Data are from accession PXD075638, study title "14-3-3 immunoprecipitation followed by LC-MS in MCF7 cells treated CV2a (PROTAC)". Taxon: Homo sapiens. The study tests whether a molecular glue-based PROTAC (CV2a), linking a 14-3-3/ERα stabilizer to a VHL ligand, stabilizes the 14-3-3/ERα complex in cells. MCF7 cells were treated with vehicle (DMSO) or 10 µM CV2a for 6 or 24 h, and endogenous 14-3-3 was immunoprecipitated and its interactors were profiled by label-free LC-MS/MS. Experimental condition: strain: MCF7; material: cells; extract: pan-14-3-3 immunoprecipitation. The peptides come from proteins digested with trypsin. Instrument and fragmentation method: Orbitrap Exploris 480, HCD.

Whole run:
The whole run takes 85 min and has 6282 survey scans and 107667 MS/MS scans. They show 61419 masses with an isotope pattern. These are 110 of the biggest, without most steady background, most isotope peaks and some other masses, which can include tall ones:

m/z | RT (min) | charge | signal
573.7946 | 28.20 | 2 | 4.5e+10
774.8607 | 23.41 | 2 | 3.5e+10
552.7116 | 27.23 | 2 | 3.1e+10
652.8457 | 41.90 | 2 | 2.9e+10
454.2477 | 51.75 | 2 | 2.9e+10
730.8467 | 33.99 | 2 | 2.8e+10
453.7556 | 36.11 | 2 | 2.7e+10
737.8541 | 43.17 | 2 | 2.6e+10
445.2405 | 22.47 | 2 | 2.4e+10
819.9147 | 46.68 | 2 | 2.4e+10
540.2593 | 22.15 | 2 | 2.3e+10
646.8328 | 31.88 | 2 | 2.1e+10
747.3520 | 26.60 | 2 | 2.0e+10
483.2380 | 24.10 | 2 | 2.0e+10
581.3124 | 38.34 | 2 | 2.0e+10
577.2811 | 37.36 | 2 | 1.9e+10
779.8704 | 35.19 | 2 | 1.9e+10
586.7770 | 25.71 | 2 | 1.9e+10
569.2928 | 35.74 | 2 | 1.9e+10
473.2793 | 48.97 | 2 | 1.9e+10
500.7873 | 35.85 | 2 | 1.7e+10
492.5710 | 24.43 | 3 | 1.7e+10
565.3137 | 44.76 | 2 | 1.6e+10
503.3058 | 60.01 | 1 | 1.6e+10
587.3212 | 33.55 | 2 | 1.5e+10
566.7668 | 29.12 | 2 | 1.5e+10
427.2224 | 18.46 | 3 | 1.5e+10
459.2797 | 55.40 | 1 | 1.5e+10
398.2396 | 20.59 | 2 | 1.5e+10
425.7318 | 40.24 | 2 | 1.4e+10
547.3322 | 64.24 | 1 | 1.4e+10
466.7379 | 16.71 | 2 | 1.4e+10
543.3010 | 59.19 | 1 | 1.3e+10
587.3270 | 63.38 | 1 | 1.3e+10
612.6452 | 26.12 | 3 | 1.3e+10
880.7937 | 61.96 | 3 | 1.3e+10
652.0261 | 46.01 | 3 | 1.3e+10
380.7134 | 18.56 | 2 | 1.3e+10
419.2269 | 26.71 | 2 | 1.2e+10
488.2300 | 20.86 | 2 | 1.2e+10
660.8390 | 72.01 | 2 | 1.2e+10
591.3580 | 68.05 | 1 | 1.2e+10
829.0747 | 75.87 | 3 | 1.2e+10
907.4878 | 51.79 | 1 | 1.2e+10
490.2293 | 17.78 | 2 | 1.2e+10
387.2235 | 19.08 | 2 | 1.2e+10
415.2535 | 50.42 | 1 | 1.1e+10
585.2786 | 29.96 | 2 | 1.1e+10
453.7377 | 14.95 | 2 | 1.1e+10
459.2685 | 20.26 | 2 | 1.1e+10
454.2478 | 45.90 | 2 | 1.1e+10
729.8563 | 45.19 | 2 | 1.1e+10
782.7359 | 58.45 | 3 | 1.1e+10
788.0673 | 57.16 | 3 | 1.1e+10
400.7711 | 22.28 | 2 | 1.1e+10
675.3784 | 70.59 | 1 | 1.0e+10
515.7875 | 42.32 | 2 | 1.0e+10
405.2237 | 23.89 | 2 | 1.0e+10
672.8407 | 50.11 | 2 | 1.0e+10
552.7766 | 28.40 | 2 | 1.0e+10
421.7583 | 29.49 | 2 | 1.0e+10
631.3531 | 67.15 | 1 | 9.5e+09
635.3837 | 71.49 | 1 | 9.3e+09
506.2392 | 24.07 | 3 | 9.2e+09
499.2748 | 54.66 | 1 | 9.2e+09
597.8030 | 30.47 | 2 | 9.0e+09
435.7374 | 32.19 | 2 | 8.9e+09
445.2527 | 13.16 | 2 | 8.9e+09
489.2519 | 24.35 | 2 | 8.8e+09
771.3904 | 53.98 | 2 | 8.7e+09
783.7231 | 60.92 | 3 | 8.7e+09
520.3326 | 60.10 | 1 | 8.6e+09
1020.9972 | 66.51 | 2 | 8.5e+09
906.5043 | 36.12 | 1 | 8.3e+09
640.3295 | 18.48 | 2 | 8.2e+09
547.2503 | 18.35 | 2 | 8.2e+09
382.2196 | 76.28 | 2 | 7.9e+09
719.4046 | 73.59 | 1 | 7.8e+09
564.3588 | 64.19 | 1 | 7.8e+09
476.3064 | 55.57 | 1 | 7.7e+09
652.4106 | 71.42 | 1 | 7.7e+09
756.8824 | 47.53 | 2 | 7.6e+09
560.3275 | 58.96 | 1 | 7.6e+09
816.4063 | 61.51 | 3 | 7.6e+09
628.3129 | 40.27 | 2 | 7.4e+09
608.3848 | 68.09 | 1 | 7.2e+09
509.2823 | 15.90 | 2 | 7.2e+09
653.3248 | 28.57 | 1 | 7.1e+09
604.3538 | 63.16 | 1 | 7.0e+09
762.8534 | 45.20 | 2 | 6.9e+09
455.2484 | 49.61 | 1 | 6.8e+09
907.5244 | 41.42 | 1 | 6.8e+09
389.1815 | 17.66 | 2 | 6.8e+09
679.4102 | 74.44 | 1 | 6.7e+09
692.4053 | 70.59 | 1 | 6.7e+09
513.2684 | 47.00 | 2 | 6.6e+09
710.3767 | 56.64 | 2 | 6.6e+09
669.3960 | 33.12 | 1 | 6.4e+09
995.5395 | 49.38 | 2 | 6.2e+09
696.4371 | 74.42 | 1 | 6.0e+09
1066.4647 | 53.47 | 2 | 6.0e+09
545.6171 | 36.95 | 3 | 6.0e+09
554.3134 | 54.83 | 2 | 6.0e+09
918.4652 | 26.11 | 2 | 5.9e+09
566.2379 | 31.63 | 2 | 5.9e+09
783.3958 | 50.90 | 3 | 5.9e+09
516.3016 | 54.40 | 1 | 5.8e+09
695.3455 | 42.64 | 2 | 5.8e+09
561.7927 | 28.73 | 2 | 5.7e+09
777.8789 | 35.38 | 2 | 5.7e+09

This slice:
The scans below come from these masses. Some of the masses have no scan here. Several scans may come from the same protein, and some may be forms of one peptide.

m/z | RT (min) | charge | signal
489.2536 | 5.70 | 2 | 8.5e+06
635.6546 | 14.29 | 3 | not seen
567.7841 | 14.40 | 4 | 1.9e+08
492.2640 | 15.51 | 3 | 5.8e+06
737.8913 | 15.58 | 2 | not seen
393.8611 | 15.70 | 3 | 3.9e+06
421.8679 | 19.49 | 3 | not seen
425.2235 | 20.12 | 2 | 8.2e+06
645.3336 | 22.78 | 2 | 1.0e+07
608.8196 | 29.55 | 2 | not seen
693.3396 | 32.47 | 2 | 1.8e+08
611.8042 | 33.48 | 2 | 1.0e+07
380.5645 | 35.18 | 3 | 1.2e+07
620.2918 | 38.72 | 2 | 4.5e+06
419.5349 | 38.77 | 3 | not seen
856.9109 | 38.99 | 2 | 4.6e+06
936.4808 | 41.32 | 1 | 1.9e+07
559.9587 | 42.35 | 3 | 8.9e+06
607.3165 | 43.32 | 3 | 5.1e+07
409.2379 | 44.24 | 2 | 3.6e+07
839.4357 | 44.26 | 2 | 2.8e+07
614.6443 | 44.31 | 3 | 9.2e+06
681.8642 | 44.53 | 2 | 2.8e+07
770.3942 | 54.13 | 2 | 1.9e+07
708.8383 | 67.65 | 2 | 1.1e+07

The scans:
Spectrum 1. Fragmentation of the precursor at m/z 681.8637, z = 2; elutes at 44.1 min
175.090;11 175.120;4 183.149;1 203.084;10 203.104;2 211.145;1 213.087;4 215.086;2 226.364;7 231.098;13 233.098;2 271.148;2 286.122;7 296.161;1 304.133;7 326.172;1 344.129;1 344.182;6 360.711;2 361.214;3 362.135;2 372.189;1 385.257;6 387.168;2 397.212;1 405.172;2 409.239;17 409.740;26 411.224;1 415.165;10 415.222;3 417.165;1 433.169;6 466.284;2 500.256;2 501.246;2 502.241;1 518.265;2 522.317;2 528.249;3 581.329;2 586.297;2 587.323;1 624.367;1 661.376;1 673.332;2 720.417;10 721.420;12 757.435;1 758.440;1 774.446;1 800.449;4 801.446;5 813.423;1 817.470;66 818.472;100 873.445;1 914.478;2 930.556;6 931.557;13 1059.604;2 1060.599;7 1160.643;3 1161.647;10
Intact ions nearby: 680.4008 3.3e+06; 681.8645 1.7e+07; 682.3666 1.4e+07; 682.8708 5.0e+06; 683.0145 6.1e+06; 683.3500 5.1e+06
Fragment annotation: {"y(1)": 175.120, "y(3)": 385.257, "y(4)": 522.317, "y(6)": 720.417, "y(6)++": 360.711, "y(7)": 817.470, "y(7)++": 409.239, "y(8)": 930.556, "y(9)": 1059.604, "y(10)": 1160.643, "b(2)": 203.084, "b(3)": 304.133, "y(7)-NH3": 800.449, "b(3)-H2O": 286.122, "b(4)-H2O": 415.165, "b(5)-H2O": 528.249, "a(2)": 175.090, "int(LP-CO)": 183.149, "int(TE-CO)": 203.104, "int(LP)": 211.145, "int(TE-H2O)": 213.087, "int(MT-H2O)": 215.086, "int(TE)": 231.098, "int(MT)": 233.098, "int(PPT)": 296.161, "int(TEL-H2O)": 326.172, "int(TEL)": 344.182}
Best candidate: AMTELPPTHPIR (firm)
From: 14-3-3 protein epsilon (YWHAE, P62258)

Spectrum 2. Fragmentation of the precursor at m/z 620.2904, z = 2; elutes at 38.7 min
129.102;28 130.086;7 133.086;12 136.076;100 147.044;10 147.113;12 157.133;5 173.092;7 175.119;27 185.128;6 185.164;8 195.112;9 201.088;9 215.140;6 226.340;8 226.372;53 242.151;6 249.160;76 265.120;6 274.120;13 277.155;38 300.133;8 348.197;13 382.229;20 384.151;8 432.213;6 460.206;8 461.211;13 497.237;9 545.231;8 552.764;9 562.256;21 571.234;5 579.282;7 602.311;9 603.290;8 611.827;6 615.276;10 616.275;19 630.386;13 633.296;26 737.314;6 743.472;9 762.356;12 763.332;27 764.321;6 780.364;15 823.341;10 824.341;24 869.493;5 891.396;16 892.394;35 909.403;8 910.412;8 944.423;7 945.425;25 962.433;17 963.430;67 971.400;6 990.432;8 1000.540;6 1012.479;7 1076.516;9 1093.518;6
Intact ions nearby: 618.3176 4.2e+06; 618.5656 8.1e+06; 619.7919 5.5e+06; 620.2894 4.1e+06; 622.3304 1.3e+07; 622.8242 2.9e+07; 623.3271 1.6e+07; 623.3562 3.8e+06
Fragment annotation: no ion series assigned
Best candidate: no peptide assigned

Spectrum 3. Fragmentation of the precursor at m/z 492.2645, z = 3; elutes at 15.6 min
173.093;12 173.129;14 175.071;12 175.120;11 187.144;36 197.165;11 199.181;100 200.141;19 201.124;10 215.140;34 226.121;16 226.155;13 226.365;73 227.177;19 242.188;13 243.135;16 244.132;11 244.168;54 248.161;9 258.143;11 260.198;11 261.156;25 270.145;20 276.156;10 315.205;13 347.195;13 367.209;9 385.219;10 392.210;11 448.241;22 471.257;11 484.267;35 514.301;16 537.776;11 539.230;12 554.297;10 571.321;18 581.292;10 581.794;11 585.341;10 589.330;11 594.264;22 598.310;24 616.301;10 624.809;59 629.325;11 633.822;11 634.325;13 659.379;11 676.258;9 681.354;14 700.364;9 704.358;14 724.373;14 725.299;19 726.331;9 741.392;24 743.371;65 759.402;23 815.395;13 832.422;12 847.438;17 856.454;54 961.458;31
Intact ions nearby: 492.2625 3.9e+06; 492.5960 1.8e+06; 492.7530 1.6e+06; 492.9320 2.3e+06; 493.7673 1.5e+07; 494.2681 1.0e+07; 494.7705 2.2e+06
Fragment annotation: {"y(2)": 261.156, "y(5)": 704.358, "y(6)": 832.422, "y(7)": 961.458, "y(8)++": 537.776, "y(9)++": 581.292, "y(10)++": 624.809, "y(11)++": 681.354, "b(2)": 227.177, "y(2)-NH3": 244.132, "y(6)-NH3": 815.395, "y(10)-NH3++": 616.301, "a(2)": 199.181, "y(9)++ 13C": 581.794}
Best candidate: IISSIEQK(+57.02)EENK (tentative) or IISSIEQKE(+57.02)ENK (speculative) or IISSIEQKEE(+57.02)NK (speculative)
These differ only in where the modification sits.
From: 14-3-3 protein epsilon (YWHAE, P62258), if the peptide is right

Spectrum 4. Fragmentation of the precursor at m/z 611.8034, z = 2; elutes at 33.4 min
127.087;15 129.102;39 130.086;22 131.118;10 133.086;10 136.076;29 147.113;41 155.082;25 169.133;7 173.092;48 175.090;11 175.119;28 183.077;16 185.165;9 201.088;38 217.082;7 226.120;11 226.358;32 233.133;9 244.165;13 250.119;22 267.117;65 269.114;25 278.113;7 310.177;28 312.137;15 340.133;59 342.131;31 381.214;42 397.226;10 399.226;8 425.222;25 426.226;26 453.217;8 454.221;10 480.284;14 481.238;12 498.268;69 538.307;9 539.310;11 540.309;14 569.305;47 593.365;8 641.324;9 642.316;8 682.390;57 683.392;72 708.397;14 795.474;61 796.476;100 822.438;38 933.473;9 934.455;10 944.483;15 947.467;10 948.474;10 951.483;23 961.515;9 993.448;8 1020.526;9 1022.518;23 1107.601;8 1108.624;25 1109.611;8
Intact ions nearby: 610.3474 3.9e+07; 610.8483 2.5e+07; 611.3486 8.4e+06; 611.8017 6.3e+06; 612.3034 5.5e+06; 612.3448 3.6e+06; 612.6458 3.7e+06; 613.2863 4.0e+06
Fragment annotation: {"y(1)": 147.113, "y(2)": 310.177, "y(3)": 381.214, "y(4)": 480.284, "y(5)": 593.365, "y(6)": 708.397, "y(7)": 822.438, "y(8)": 951.483, "y(9)": 1022.518, "b(2)": 201.088, "y(1)-H2O": 129.102, "y(1)-NH3": 130.086, "y(8)-H2O": 933.473, "y(8)-NH3": 934.455, "b(2)-H2O": 183.077, "a(2)": 173.092, "int(S(+27.99)LVA)": 399.226, "imm Y": 136.076}
Best candidate: EAAENS(+27.99)LVAYK (good)
From: 14-3-3 protein epsilon (YWHAE, P62258)

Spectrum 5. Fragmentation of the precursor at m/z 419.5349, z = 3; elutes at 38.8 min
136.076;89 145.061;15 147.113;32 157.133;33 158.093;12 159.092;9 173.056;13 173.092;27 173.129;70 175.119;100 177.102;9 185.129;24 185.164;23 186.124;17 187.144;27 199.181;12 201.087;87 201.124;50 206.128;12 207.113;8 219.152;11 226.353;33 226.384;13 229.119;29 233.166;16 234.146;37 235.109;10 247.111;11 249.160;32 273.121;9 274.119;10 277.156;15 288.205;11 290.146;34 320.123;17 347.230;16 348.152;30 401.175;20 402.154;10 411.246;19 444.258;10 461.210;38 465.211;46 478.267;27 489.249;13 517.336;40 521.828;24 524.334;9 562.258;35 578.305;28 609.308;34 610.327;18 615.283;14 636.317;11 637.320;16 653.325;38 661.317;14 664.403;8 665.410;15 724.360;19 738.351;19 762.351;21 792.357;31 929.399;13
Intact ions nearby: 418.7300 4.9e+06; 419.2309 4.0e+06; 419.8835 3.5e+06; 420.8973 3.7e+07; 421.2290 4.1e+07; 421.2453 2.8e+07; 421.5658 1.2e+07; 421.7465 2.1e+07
Fragment annotation: {"y(1)": 175.119, "y(2)": 290.146, "y(4)": 461.210, "y(5)": 562.258, "b(2)": 277.156, "y(1)-NH3": 158.093, "y(2)-NH3": 273.121, "y(6)-H2O": 615.283, "y(7)-H2O": 762.351, "a(2)": 249.160, "imm Y": 136.076}
Best candidate: YLAEFATGNDR (firm)
From: 14-3-3 protein epsilon (YWHAE, P62258)

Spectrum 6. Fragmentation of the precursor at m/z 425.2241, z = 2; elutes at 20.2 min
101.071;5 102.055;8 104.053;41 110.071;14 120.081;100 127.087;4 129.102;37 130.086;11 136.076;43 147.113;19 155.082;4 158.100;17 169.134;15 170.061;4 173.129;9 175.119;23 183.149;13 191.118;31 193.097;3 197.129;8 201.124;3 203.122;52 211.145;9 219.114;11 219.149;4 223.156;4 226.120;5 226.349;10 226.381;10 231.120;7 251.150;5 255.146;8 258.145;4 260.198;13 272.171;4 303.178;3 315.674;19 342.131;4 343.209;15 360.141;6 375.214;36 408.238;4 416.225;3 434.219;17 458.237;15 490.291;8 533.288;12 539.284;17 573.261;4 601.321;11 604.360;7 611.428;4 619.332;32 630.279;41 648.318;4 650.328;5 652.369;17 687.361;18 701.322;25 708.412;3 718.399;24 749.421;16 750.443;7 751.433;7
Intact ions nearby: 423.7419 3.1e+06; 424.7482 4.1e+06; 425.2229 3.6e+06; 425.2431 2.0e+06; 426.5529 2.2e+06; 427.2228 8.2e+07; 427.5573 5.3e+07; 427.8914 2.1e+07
Fragment annotation: {"y(1)": 147.113, "y(2)": 260.198, "y(4)": 490.291, "y(5)": 619.332, "y(6)": 718.399, "b(2)": 231.120, "y(1)-H2O": 129.102, "y(1)-NH3": 130.086, "y(5)-H2O": 601.321, "a(2)": 203.122, "int(ETE-H2O)": 342.131, "int(ETE)": 360.141, "imm E": 102.055, "imm M": 104.053}
Best candidate: MVETELK (firm)
From: 14-3-3 protein epsilon (YWHAE, P62258)

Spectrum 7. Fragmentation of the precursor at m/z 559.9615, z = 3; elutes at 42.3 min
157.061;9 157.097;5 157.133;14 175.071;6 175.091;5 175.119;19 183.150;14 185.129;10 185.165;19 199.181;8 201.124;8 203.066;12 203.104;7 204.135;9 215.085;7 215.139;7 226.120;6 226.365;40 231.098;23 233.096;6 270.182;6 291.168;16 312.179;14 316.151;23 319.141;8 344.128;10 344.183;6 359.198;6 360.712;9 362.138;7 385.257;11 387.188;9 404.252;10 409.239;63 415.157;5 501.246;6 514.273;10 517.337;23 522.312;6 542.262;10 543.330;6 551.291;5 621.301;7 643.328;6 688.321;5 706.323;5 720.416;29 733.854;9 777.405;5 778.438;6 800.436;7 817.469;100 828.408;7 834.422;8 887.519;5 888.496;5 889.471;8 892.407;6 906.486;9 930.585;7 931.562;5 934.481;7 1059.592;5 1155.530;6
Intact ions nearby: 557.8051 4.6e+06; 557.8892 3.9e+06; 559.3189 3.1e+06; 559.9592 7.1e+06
Relative to scan 1, the neutral mass is about 315.15 Da heavier. Shared peaks include that scan's y(1), y(3), y(4), y(6), y(6)++, y(7), y(7)++ and y(9).
Fragment annotation: {"y(1)": 175.119, "y(3)": 385.257, "y(4)": 522.312, "y(6)": 720.416, "y(6)++": 360.712, "y(7)": 817.469, "y(7)++": 409.239, "y(9)": 1059.592, "b(2)": 203.066, "b(3)": 316.151, "b(4)": 387.188, "y(7)-NH3": 800.436, "a(2)": 175.071, "int(IA-CO)": 157.133, "int(IA)": 185.129, "int(TE-CO)": 203.104, "int(MT-H2O)": 215.085, "int(TE)": 231.098, "int(MT)": 233.096, "int(MTE-H2O)": 344.128, "int(TEL)": 344.183, "int(MTE)": 362.138}
Best candidate: SDIAMTELPPTHPIR (firm)
From: 14-3-3 protein epsilon (YWHAE, P62258)

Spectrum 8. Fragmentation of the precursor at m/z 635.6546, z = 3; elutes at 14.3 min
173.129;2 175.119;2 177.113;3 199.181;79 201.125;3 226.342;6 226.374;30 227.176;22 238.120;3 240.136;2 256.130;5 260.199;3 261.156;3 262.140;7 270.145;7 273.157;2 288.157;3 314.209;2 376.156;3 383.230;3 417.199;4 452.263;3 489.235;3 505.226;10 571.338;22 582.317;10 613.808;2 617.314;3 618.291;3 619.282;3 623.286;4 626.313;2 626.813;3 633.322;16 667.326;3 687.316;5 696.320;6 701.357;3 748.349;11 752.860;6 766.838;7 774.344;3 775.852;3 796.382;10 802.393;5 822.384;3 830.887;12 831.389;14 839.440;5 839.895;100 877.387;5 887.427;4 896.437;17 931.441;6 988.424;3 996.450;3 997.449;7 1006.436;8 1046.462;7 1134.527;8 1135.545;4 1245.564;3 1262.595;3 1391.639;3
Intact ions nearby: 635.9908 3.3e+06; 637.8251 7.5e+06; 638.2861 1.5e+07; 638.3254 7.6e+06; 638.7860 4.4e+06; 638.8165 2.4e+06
Fragment annotation: {"y(2)": 262.140, "y(5)": 505.226, "y(6)": 633.322, "y(7)": 748.349, "y(8)": 877.387, "y(9)": 1006.436, "y(10)": 1134.527, "y(11)": 1262.595, "y(12)": 1391.639, "y(12)++": 696.320, "y(13)++": 752.860, "y(14)++": 796.382, "y(15)++": 839.895, "y(16)++": 896.437, "b(2)": 227.176, "b(3)": 314.209, "y(9)-H2O": 988.424, "y(11)-NH3": 1245.564, "y(11)-NH3++": 623.286, "y(12)-H2O++": 687.316, "y(15)-H2O++": 830.887, "y(15)-NH3++": 831.389, "y(16)-H2O++": 887.427, "b(4)-H2O": 383.230, "a(2)": 199.181, "int(IS-CO)": 173.129, "int(IS)": 201.125, "int(ISS-H2O)": 270.145, "int(ISS)": 288.157, "int(SSIE)": 417.199}
Best candidate: IISSIEQKEEN(+0.98)KGGEDK (firm)
From: 14-3-3 protein epsilon (YWHAE, P62258)

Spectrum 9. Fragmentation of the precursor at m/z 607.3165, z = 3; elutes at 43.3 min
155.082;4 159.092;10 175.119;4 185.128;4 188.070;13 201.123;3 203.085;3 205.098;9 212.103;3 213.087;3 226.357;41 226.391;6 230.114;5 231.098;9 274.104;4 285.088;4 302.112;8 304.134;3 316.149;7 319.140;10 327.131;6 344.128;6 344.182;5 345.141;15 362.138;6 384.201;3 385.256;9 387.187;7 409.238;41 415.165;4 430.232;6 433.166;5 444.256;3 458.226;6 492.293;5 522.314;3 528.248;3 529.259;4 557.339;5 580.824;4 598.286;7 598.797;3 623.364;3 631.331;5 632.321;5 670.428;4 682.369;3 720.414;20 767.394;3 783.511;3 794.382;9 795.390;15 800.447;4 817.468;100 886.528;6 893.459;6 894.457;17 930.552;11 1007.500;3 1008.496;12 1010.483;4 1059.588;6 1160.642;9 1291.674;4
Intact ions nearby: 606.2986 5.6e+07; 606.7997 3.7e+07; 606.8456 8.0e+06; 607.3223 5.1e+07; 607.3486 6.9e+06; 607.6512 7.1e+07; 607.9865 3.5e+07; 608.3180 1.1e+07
Against scan 7, the neutral mass is about 142.07 Da heavier. Recurring here: scan 7's y(1), y(3), y(4), y(6), y(7), y(7)++ and y(9). Moved by the same mass: scan 7's b(2) to 345.141 (b(4) here), b(3) to 458.226 (b(5) here), b(4) to 529.259 (b(6) here).
Fragment annotation: {"y(1)": 175.119, "y(3)": 385.256, "y(4)": 522.314, "y(5)": 623.364, "y(6)": 720.414, "y(7)": 817.468, "y(7)++": 409.238, "y(8)": 930.552, "y(9)": 1059.588, "y(10)": 1160.642, "y(10)++": 580.824, "y(11)": 1291.674, "b(3)": 230.114, "b(4)": 345.141, "b(5)": 458.226, "b(6)": 529.259, "y(7)-NH3": 800.447, "b(3)-H2O": 212.103, "b(4)-H2O": 327.131, "a(5)": 430.232, "int(IA)": 185.128, "int(AM)": 203.085, "int(ASD)": 274.104, "int(AMT)": 304.134, "int(SDI)": 316.149, "int(MTE-H2O)": 344.128, "int(TEL)": 344.182, "int(MTE)": 362.138, "int(ASDI)": 387.187}
Best candidate: AASDIAMTELPPTHPIR (firm)
From: 14-3-3 protein epsilon (YWHAE, P62258)
Likely also present: ETQALILAPTR/2 at m/z 606.85, with b(2) 231.098, y(4) 444.256, y(5) 557.339, y(6) 670.428, y(7) 783.511

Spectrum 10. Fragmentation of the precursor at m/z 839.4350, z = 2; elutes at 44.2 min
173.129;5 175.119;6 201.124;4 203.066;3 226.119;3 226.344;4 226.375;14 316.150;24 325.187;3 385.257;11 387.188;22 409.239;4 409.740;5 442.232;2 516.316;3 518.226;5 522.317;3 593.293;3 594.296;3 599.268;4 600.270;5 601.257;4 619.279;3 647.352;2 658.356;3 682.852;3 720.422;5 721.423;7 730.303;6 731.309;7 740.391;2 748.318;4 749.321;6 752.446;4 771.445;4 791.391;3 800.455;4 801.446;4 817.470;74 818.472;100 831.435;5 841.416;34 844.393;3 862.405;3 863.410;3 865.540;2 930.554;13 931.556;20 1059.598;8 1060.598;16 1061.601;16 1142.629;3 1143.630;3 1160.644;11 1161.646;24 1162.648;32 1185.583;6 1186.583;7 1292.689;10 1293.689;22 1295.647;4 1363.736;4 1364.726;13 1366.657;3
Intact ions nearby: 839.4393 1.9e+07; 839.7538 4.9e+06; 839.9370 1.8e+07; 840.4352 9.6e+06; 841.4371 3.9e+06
Same neutral mass as scan 7, in a different charge state, but 2 min later. Recurring here: scan 7's b(4), y(1), y(3), y(4), y(6), y(7), y(7)++ and y(9).
Fragment annotation: {"y(1)": 175.119, "y(3)": 385.257, "y(4)": 522.317, "y(6)": 720.422, "y(7)": 817.470, "y(7)++": 409.239, "y(8)": 930.554, "y(9)": 1059.598, "y(10)": 1160.644, "b(2)": 203.066, "b(3)": 316.150, "b(4)": 387.188, "b(5)": 518.226, "b(6)": 619.279, "b(7)": 748.318, "y(10)-H2O": 1142.629, "y(10)-NH3": 1143.630, "b(7)-H2O": 730.303}
Best candidate: SDIAMTELPPTHPIR (firm)
From: 14-3-3 protein epsilon (YWHAE, P62258)

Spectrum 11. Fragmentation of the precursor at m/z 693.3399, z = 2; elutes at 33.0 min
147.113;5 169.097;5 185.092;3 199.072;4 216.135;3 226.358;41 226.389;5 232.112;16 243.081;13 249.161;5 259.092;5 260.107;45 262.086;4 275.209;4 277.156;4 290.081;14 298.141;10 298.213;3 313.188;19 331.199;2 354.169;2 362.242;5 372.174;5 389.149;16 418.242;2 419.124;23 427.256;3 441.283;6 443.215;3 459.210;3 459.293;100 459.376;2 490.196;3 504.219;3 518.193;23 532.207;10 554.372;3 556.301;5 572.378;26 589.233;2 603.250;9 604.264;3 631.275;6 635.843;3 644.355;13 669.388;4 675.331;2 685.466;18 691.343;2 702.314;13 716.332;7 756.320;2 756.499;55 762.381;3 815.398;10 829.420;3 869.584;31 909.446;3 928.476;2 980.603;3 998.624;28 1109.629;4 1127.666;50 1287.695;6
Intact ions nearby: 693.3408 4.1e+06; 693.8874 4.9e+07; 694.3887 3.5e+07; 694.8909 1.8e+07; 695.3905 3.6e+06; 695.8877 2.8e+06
Fragment annotation: {"y(1)": 147.113, "y(3)": 418.242, "y(6)": 691.343, "y(7)": 762.381, "y(8)": 909.446, "b(2)": 277.156, "a(2)": 249.161}
Best candidate: YLAEFATGN(+0.98)DRK (tentative)
From: 14-3-3 protein epsilon (YWHAE, P62258), if the peptide is right

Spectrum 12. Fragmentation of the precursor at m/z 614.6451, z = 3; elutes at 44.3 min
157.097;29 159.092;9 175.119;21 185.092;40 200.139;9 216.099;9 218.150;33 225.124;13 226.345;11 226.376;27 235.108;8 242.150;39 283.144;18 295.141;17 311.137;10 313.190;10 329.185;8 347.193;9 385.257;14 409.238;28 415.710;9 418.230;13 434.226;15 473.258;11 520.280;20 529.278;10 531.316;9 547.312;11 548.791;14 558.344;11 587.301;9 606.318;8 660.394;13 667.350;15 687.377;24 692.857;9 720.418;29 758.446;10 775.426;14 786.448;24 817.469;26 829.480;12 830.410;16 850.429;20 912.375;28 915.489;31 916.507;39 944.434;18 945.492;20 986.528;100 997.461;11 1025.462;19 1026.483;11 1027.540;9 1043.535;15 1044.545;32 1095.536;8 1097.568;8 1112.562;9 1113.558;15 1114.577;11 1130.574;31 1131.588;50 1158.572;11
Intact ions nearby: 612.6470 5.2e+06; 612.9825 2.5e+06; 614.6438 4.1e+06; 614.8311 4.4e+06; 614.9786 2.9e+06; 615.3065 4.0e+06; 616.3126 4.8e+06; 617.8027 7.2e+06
Fragment annotation: {"y(1)": 175.119, "y(3)": 385.257, "y(6)": 720.418, "y(7)": 817.469, "y(7)++": 409.238, "y(12)++": 692.857, "y(15)++": 850.429, "b(9)": 912.375, "b(10)": 1025.462, "a(10)": 997.461}
Best candidate: AASDIAMTELPPTHPIR with a sodium ion in place of a proton (+21.982 Da); the site is not settled (tentative)
From: 14-3-3 protein epsilon (YWHAE, P62258), if the peptide is right

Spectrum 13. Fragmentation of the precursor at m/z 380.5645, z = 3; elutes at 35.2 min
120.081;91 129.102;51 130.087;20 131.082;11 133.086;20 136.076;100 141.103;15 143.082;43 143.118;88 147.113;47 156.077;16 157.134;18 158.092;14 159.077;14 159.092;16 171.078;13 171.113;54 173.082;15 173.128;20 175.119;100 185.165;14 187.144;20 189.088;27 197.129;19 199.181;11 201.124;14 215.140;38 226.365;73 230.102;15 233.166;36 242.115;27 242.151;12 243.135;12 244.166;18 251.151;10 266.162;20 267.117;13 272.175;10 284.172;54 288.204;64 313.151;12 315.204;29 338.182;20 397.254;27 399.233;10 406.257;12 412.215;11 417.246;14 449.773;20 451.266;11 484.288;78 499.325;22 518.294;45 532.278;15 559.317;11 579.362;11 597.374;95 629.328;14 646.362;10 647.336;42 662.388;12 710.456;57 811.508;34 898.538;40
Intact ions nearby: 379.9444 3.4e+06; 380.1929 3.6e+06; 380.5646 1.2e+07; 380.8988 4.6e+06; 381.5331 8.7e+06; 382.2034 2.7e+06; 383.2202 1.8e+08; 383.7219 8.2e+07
Fragment annotation: {"y(1)": 147.113, "y(2)": 284.172, "y(3)": 397.254, "y(4)": 484.288, "y(5)": 597.374, "y(6)": 710.456, "y(7)": 811.508, "y(7)++": 406.257, "y(8)": 898.538, "y(8)++": 449.773, "b(2)": 171.113, "b(3)": 242.151, "y(1)-H2O": 129.102, "y(1)-NH3": 130.087, "y(2)-H2O": 266.162, "y(5)-H2O": 579.362, "a(2)": 143.118, "int(SLH)": 338.182, "int(LSLH)": 451.266}
Best candidate: VAASTLLSLHK (firm)
From: Spermatogenesis-associated protein 2 (SPATA2, Q9UM82)

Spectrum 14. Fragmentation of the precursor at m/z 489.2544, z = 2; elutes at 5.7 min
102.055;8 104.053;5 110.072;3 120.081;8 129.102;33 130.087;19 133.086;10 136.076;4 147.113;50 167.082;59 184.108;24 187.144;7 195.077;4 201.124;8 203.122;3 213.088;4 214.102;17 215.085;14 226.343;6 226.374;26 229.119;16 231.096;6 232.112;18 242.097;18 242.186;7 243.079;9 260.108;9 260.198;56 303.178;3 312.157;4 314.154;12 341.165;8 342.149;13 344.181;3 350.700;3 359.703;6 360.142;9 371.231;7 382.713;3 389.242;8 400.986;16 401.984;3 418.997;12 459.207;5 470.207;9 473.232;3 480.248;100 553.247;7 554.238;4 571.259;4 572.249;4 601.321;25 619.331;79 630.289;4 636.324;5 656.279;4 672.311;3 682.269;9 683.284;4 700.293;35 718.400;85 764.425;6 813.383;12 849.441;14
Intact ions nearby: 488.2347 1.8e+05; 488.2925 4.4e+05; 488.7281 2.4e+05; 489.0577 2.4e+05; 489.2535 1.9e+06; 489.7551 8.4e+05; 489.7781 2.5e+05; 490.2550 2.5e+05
Against scan 6, the neutral mass is about 128.06 Da heavier. Shared peaks include that scan's y(1), y(2), y(5) and y(6).
Fragment annotation: {"y(1)": 147.113, "y(2)": 260.198, "y(3)": 389.242, "y(5)": 619.331, "y(6)": 718.400, "y(6)++": 359.703, "y(7)": 849.441, "b(2)": 260.108, "y(1)-H2O": 129.102, "y(1)-NH3": 130.087, "y(2)-H2O": 242.186, "y(3)-H2O": 371.231, "y(5)-H2O": 601.321, "y(6)-H2O++": 350.700, "b(2)-H2O": 242.097, "b(2)-NH3": 243.079, "b(3)-H2O": 341.165, "b(3)-NH3": 342.149, "b(4)-H2O": 470.207, "b(5)-H2O": 571.259, "b(6)-H2O": 700.293, "b(7)-H2O": 813.383, "a(2)": 232.112, "precursor-H2O++": 480.248, "int(VE-CO)": 201.124, "int(ET-H2O)": 213.088, "int(VE)": 229.119, "int(ET)": 231.096, "int(TEL)": 344.181, "int(ETE)": 360.142, "int(VETE)": 459.207, "imm E": 102.055, "imm M": 104.053}
Best candidate: QMVETELK (firm)
From: 14-3-3 protein epsilon (YWHAE, P62258)

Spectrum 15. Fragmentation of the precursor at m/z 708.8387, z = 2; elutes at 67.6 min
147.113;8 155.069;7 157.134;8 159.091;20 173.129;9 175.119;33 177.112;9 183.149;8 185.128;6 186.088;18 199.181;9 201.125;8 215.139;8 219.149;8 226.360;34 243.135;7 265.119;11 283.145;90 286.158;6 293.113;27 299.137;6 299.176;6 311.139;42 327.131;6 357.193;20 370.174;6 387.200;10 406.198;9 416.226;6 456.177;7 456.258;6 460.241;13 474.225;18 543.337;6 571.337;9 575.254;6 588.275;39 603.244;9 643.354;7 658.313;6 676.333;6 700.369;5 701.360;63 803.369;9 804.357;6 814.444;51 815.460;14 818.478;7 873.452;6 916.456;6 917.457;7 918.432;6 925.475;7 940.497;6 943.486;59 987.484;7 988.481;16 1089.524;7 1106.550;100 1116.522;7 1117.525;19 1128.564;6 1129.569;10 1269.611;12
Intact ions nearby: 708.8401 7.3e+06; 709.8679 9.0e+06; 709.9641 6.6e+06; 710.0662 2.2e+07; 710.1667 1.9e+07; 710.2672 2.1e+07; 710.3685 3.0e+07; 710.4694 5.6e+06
Fragment annotation: {"y(1)": 175.119, "y(3)": 387.200, "y(5)": 588.275, "y(6)": 701.360, "y(7)": 814.444, "y(8)": 943.486, "y(9)": 1106.550, "y(10)": 1269.611, "b(2)": 311.139, "b(4)": 603.244, "y(3)-NH3": 370.174, "y(8)-H2O": 925.475, "y(9)-NH3": 1089.524, "a(2)": 283.145, "a(4)": 575.254, "int(EI-CO)": 215.139, "int(EI)": 243.135, "int(YE-CO)": 265.119, "int(YE)": 293.113, "int(NSP)": 299.137, "int(YEI)": 406.198, "int(YYE)": 456.177}
Best candidate: FYYEILNSPDR (good)
From: 14-3-3 protein epsilon (YWHAE, P62258)

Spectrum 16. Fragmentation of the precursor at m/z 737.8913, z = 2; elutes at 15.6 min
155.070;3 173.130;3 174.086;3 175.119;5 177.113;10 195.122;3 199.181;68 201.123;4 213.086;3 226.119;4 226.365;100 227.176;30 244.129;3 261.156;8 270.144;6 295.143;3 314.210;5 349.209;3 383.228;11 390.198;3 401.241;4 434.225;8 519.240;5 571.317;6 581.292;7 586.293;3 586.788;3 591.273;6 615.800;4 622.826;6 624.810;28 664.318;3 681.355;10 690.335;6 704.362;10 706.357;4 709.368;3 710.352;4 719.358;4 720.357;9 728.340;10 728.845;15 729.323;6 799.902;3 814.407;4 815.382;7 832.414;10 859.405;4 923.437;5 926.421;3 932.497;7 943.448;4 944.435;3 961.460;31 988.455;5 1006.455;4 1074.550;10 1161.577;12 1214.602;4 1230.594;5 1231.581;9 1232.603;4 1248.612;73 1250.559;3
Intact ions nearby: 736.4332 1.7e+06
Against scan 8, this peptide measures about 430.17 Da lighter. The peaks in common include that scan's b(2) and b(3). Moved by the same mass, divided by the ion's charge: scan 8's y(10) to 704.362 (y(5) here), y(11) to 832.414 (y(6) here), y(12) to 961.460 (y(7) here), y(14)++ to 581.292 (y(9)++ here), y(15)++ to 624.810 (y(10)++ here).
Fragment annotation: {"y(2)": 261.156, "y(3)": 390.198, "y(4)": 519.240, "y(5)": 704.362, "y(6)": 832.414, "y(7)": 961.460, "y(8)": 1074.550, "y(9)": 1161.577, "y(9)++": 581.292, "y(10)": 1248.612, "y(10)++": 624.810, "y(11)++": 681.355, "b(2)": 227.176, "b(3)": 314.210, "b(4)": 401.241, "y(2)-NH3": 244.129, "y(6)-H2O": 814.407, "y(6)-NH3": 815.382, "y(7)-H2O": 943.448, "y(7)-NH3": 944.435, "y(10)-H2O": 1230.594, "y(10)-NH3": 1231.581, "y(10)-H2O++": 615.800, "b(4)-H2O": 383.228, "a(2)": 199.181, "int(IS-CO)": 173.130, "int(IS)": 201.123}
Best candidate: IISSIEQK(+57.02)EENK (fair)
From: 14-3-3 protein epsilon (YWHAE, P62258), if the peptide is right

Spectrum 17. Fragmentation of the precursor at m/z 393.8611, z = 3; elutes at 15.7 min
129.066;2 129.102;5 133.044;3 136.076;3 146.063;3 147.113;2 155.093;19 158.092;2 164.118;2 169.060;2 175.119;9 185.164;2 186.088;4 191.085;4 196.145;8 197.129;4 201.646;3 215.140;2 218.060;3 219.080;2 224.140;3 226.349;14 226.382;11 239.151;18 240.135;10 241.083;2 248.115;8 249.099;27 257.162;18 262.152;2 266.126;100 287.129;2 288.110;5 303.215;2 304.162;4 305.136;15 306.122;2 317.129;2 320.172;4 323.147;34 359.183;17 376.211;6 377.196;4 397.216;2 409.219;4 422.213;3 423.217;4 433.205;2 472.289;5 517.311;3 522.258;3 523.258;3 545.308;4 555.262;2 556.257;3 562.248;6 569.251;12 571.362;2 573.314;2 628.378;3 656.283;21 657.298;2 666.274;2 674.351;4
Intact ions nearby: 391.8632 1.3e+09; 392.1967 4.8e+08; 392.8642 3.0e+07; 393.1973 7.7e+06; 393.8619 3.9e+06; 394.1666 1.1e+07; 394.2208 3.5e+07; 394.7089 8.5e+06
Fragment annotation: {"y(1)": 175.119, "y(2)": 303.215, "y(3)++": 201.646, "y(4)": 517.311, "y(6)++": 397.216, "y(1)-NH3": 158.092, "b(2)-NH3": 241.083}
Best candidate: QEEFEDVKR (good)
From: Mitogen-activated protein kinase kinase kinase 21 (MAP3K21, Q5TCX8)

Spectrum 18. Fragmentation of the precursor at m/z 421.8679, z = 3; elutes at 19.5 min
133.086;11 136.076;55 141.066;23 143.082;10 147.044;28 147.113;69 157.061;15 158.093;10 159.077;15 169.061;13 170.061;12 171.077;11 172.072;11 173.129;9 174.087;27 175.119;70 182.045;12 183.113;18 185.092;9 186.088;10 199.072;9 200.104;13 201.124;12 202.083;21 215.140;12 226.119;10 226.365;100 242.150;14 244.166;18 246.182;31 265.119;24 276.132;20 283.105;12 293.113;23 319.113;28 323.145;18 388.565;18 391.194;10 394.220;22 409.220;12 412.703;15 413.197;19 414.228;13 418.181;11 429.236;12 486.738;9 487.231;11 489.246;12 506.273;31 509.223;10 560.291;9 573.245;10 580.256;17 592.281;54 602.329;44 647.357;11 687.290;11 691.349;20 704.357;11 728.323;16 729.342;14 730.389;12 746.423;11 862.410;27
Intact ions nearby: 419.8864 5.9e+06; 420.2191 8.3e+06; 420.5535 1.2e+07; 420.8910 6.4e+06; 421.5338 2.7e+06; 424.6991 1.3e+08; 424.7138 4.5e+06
Fragment annotation: {"y(1)": 175.119, "y(3)": 409.220, "y(4)": 506.273, "y(6)": 691.349, "b(5)": 573.245, "b(6)": 687.290, "y(1)-NH3": 158.093, "y(4)-NH3": 489.246, "y(5)-NH3": 560.291, "imm Y": 136.076}
Best candidate: NHSAYNAPSFR (firm)
From: Protein DOP1B (DOP1B, Q9Y3R5)

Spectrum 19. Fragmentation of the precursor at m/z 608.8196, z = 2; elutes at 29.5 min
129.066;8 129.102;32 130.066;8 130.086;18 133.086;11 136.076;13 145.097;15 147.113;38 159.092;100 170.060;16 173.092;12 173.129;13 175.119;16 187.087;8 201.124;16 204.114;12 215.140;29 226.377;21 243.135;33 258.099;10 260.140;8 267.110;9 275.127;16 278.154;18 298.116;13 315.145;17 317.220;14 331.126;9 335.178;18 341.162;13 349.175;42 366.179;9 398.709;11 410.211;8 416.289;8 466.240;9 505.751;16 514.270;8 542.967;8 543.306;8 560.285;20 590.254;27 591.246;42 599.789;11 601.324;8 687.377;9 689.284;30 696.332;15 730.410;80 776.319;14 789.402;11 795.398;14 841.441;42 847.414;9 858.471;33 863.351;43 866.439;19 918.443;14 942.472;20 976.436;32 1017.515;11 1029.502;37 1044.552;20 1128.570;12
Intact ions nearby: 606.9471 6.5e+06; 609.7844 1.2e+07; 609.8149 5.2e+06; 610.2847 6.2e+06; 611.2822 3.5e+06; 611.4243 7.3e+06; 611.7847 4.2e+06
Fragment annotation: {"y(1)": 147.113, "y(3)": 317.220, "y(4)": 416.289, "y(7)": 730.410, "y(8)": 858.471, "y(9)": 1044.552, "b(2)": 173.092, "y(1)-H2O": 129.102, "y(1)-NH3": 130.086, "y(8)-NH3": 841.441, "y(9)-NH3++": 514.270, "y(10)-NH3": 1128.570, "b(3)-H2O": 341.162, "a(2)": 145.097, "imm W": 159.092}
Best candidate: ATWQGQEVAVK (firm)
From: Mitogen-activated protein kinase kinase kinase 21 (MAP3K21, Q5TCX8)
Likely also present: IEISSPC(+57.02)C(+57.02)PR/2 at m/z 609.78, with y(1) 175.119, b(2) 243.135, y(5) 689.284, y(6) 776.319, y(7) 863.351, y(8) 976.436

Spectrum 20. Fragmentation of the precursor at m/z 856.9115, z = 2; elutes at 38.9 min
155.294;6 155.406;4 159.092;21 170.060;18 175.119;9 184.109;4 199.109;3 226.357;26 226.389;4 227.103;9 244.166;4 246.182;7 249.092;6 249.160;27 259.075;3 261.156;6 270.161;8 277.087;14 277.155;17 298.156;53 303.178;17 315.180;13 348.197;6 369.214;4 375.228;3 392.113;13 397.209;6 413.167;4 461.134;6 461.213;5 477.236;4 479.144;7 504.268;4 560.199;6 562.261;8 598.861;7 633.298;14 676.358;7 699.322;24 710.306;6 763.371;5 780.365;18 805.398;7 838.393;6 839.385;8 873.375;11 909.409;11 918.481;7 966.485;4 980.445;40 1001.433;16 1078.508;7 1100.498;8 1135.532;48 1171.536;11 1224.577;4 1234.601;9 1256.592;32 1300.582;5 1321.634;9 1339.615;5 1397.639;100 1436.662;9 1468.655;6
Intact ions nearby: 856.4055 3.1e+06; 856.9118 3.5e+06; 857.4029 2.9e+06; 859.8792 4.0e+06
Compared with scan 5, this peptide measures about 456.23 Da heavier. Recurring here: scan 5's y(1), y(4) and y(5).
Fragment annotation: {"y(1)": 175.119, "y(4)": 461.213, "y(5)": 562.261, "y(6)": 633.298, "y(7)": 780.365, "y(8)": 909.409, "y(9)": 980.445, "y(11)": 1256.592, "b(10)-H2O": 1234.601}
Best candidate: YHRYLAEFATGNDR (firm)
From: 14-3-3 protein epsilon (YWHAE, P62258)

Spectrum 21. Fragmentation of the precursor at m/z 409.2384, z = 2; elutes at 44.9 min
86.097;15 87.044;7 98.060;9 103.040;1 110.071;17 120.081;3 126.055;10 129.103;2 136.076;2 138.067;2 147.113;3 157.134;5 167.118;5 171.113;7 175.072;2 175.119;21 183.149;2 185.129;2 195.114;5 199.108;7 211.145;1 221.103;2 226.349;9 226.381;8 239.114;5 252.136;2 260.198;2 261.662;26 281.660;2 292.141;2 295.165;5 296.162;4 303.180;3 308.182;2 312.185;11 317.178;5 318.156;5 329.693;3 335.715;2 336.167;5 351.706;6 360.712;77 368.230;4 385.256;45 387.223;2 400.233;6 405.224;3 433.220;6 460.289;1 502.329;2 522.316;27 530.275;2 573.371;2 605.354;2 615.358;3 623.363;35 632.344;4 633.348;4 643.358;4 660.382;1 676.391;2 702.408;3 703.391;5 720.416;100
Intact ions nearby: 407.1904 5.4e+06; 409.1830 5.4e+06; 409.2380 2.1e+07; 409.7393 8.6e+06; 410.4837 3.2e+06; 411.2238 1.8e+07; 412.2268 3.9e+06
Compared with scan 1, the neutral mass is about 545.25 Da lighter. The peaks in common include that scan's y(1), y(3), y(4), y(6) and y(6)++.
Fragment annotation: {"y(1)": 175.119, "y(3)": 385.256, "y(4)": 522.316, "y(4)++": 261.662, "y(5)": 623.363, "y(5)++": 312.185, "y(6)": 720.416, "y(6)++": 360.712, "b(2)": 195.114, "b(3)": 296.162, "b(4)": 433.220, "b(5)": 530.275, "b(6)": 643.358, "y(3)-NH3": 368.230, "y(5)-H2O": 605.354, "y(5)-H2O++": 303.180, "y(6)-H2O": 702.408, "y(6)-NH3": 703.391, "y(6)-H2O++": 351.706, "a(2)": 167.118, "a(4)": 405.224, "precursor-H2O++": 400.233, "int(PT-CO)": 171.113, "int(PI-CO)": 183.149, "int(PT)": 199.108, "int(PI)": 211.145, "int(TH-H2O)": 221.103, "int(TH)": 239.114, "int(PTH-H2O)": 318.156, "int(PTH)": 336.167, "imm L/I": 86.097, "imm H": 110.071}
Best candidate: PPTHPIR (firm)
From: 14-3-3 protein epsilon (YWHAE, P62258)

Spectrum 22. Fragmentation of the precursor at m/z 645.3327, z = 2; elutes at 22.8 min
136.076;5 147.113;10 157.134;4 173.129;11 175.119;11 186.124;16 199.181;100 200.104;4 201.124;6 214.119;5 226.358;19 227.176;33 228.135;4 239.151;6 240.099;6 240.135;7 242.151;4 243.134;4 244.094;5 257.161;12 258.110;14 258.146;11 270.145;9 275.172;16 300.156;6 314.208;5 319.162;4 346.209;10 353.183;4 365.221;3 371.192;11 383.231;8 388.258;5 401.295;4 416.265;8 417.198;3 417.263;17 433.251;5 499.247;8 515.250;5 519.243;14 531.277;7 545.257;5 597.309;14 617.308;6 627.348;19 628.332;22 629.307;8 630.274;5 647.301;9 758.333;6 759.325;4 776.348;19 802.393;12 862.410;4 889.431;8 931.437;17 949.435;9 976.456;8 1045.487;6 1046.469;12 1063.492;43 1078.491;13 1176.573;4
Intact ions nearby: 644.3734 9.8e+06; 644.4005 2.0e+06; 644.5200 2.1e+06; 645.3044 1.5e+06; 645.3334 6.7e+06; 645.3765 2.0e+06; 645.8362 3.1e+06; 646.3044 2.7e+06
Compared with scan 8, this peptide measures about 615.29 Da lighter. Shared peaks include that scan's b(2) and b(3). Moved by the same mass: scan 8's y(10) to 519.243 (y(4) here), y(11) to 647.301 (y(5) here), y(12) to 776.348 (y(6) here).
Fragment annotation: {"y(4)": 519.243, "y(5)": 647.301, "y(6)": 776.348, "y(7)": 889.431, "y(8)": 976.456, "y(9)": 1063.492, "y(10)": 1176.573, "b(2)": 227.176, "b(3)": 314.208, "y(2)-H2O": 244.094, "y(5)-NH3": 630.274, "y(6)-H2O": 758.333, "y(6)-NH3": 759.325, "y(9)-H2O": 1045.487, "y(9)-NH3": 1046.469, "b(4)-H2O": 383.231, "a(2)": 199.181, "int(IS-CO)": 173.129, "int(IS)": 201.124, "int(EQ-H2O)": 240.099, "int(KE-H2O)": 240.135, "int(IE)": 243.134, "int(QK)": 257.161, "int(EQ)": 258.110, "int(KE)": 258.146, "int(IEQ-H2O)": 353.183, "int(IEQ)": 371.192, "int(SSIE)": 417.198, "int(EQKE)": 515.250}
Best candidate: IISSIEQKEEN (firm)
From: 14-3-3 protein epsilon (YWHAE, P62258)

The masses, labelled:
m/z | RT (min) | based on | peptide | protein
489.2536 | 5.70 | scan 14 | QMVETELK | YWHAE
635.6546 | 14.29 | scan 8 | IISSIEQKEEN(+0.98)KGGEDK | YWHAE
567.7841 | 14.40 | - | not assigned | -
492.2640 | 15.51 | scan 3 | IISSIEQK(+57.02)EENK (only a guess) | YWHAE, if the peptide is right
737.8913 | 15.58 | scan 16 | IISSIEQK(+57.02)EENK (uncertain) | YWHAE, if the peptide is right
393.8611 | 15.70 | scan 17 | QEEFEDVKR | MAP3K21
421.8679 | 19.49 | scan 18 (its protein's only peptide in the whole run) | NHSAYNAPSFR | DOP1B (rests on one peptide)
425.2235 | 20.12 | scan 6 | MVETELK | YWHAE
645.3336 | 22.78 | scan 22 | IISSIEQKEEN | YWHAE
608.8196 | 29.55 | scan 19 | ATWQGQEVAVK | MAP3K21
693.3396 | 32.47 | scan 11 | YLAEFATGN(+0.98)DRK (only a guess) | YWHAE, if the peptide is right
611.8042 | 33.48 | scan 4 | EAAENS(+27.99)LVAYK | YWHAE
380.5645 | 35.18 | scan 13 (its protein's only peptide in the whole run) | VAASTLLSLHK | SPATA2 (rests on one peptide)
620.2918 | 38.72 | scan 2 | not assigned | -
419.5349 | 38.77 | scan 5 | YLAEFATGNDR | YWHAE
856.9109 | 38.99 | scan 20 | YHRYLAEFATGNDR | YWHAE
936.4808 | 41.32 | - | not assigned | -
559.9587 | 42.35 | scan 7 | SDIAMTELPPTHPIR | YWHAE
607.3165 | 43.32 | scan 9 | AASDIAMTELPPTHPIR | YWHAE
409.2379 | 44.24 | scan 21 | PPTHPIR | YWHAE
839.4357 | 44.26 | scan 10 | SDIAMTELPPTHPIR | YWHAE
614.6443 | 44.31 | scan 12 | AASDIAMTELPPTHPIR with a sodium ion in place of a proton (+21.982 Da) (unlocalised) (only a guess) | YWHAE, if the peptide is right
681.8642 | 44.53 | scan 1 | AMTELPPTHPIR | YWHAE
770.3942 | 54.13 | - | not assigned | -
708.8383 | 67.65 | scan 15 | FYYEILNSPDR | YWHAE

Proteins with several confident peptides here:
- Scans 1, 4, 5, 6, 7, 8, 9, 10, 14, 15, 20, 21 and 22: 12 peptides of 14-3-3 protein epsilon (YWHAE, P62258). These scans cover residues 62-78, 87-94, 128-141, 143-170 and 180-190 of its 255 residues. Scans 3, 11, 12 and 16 may belong here too.
- Scans 17 and 19: 2 peptides of Mitogen-activated protein kinase kinase kinase 21 (MAP3K21, Q5TCX8). These scans cover residues 141-151 and 576-584 of its 1036 residues.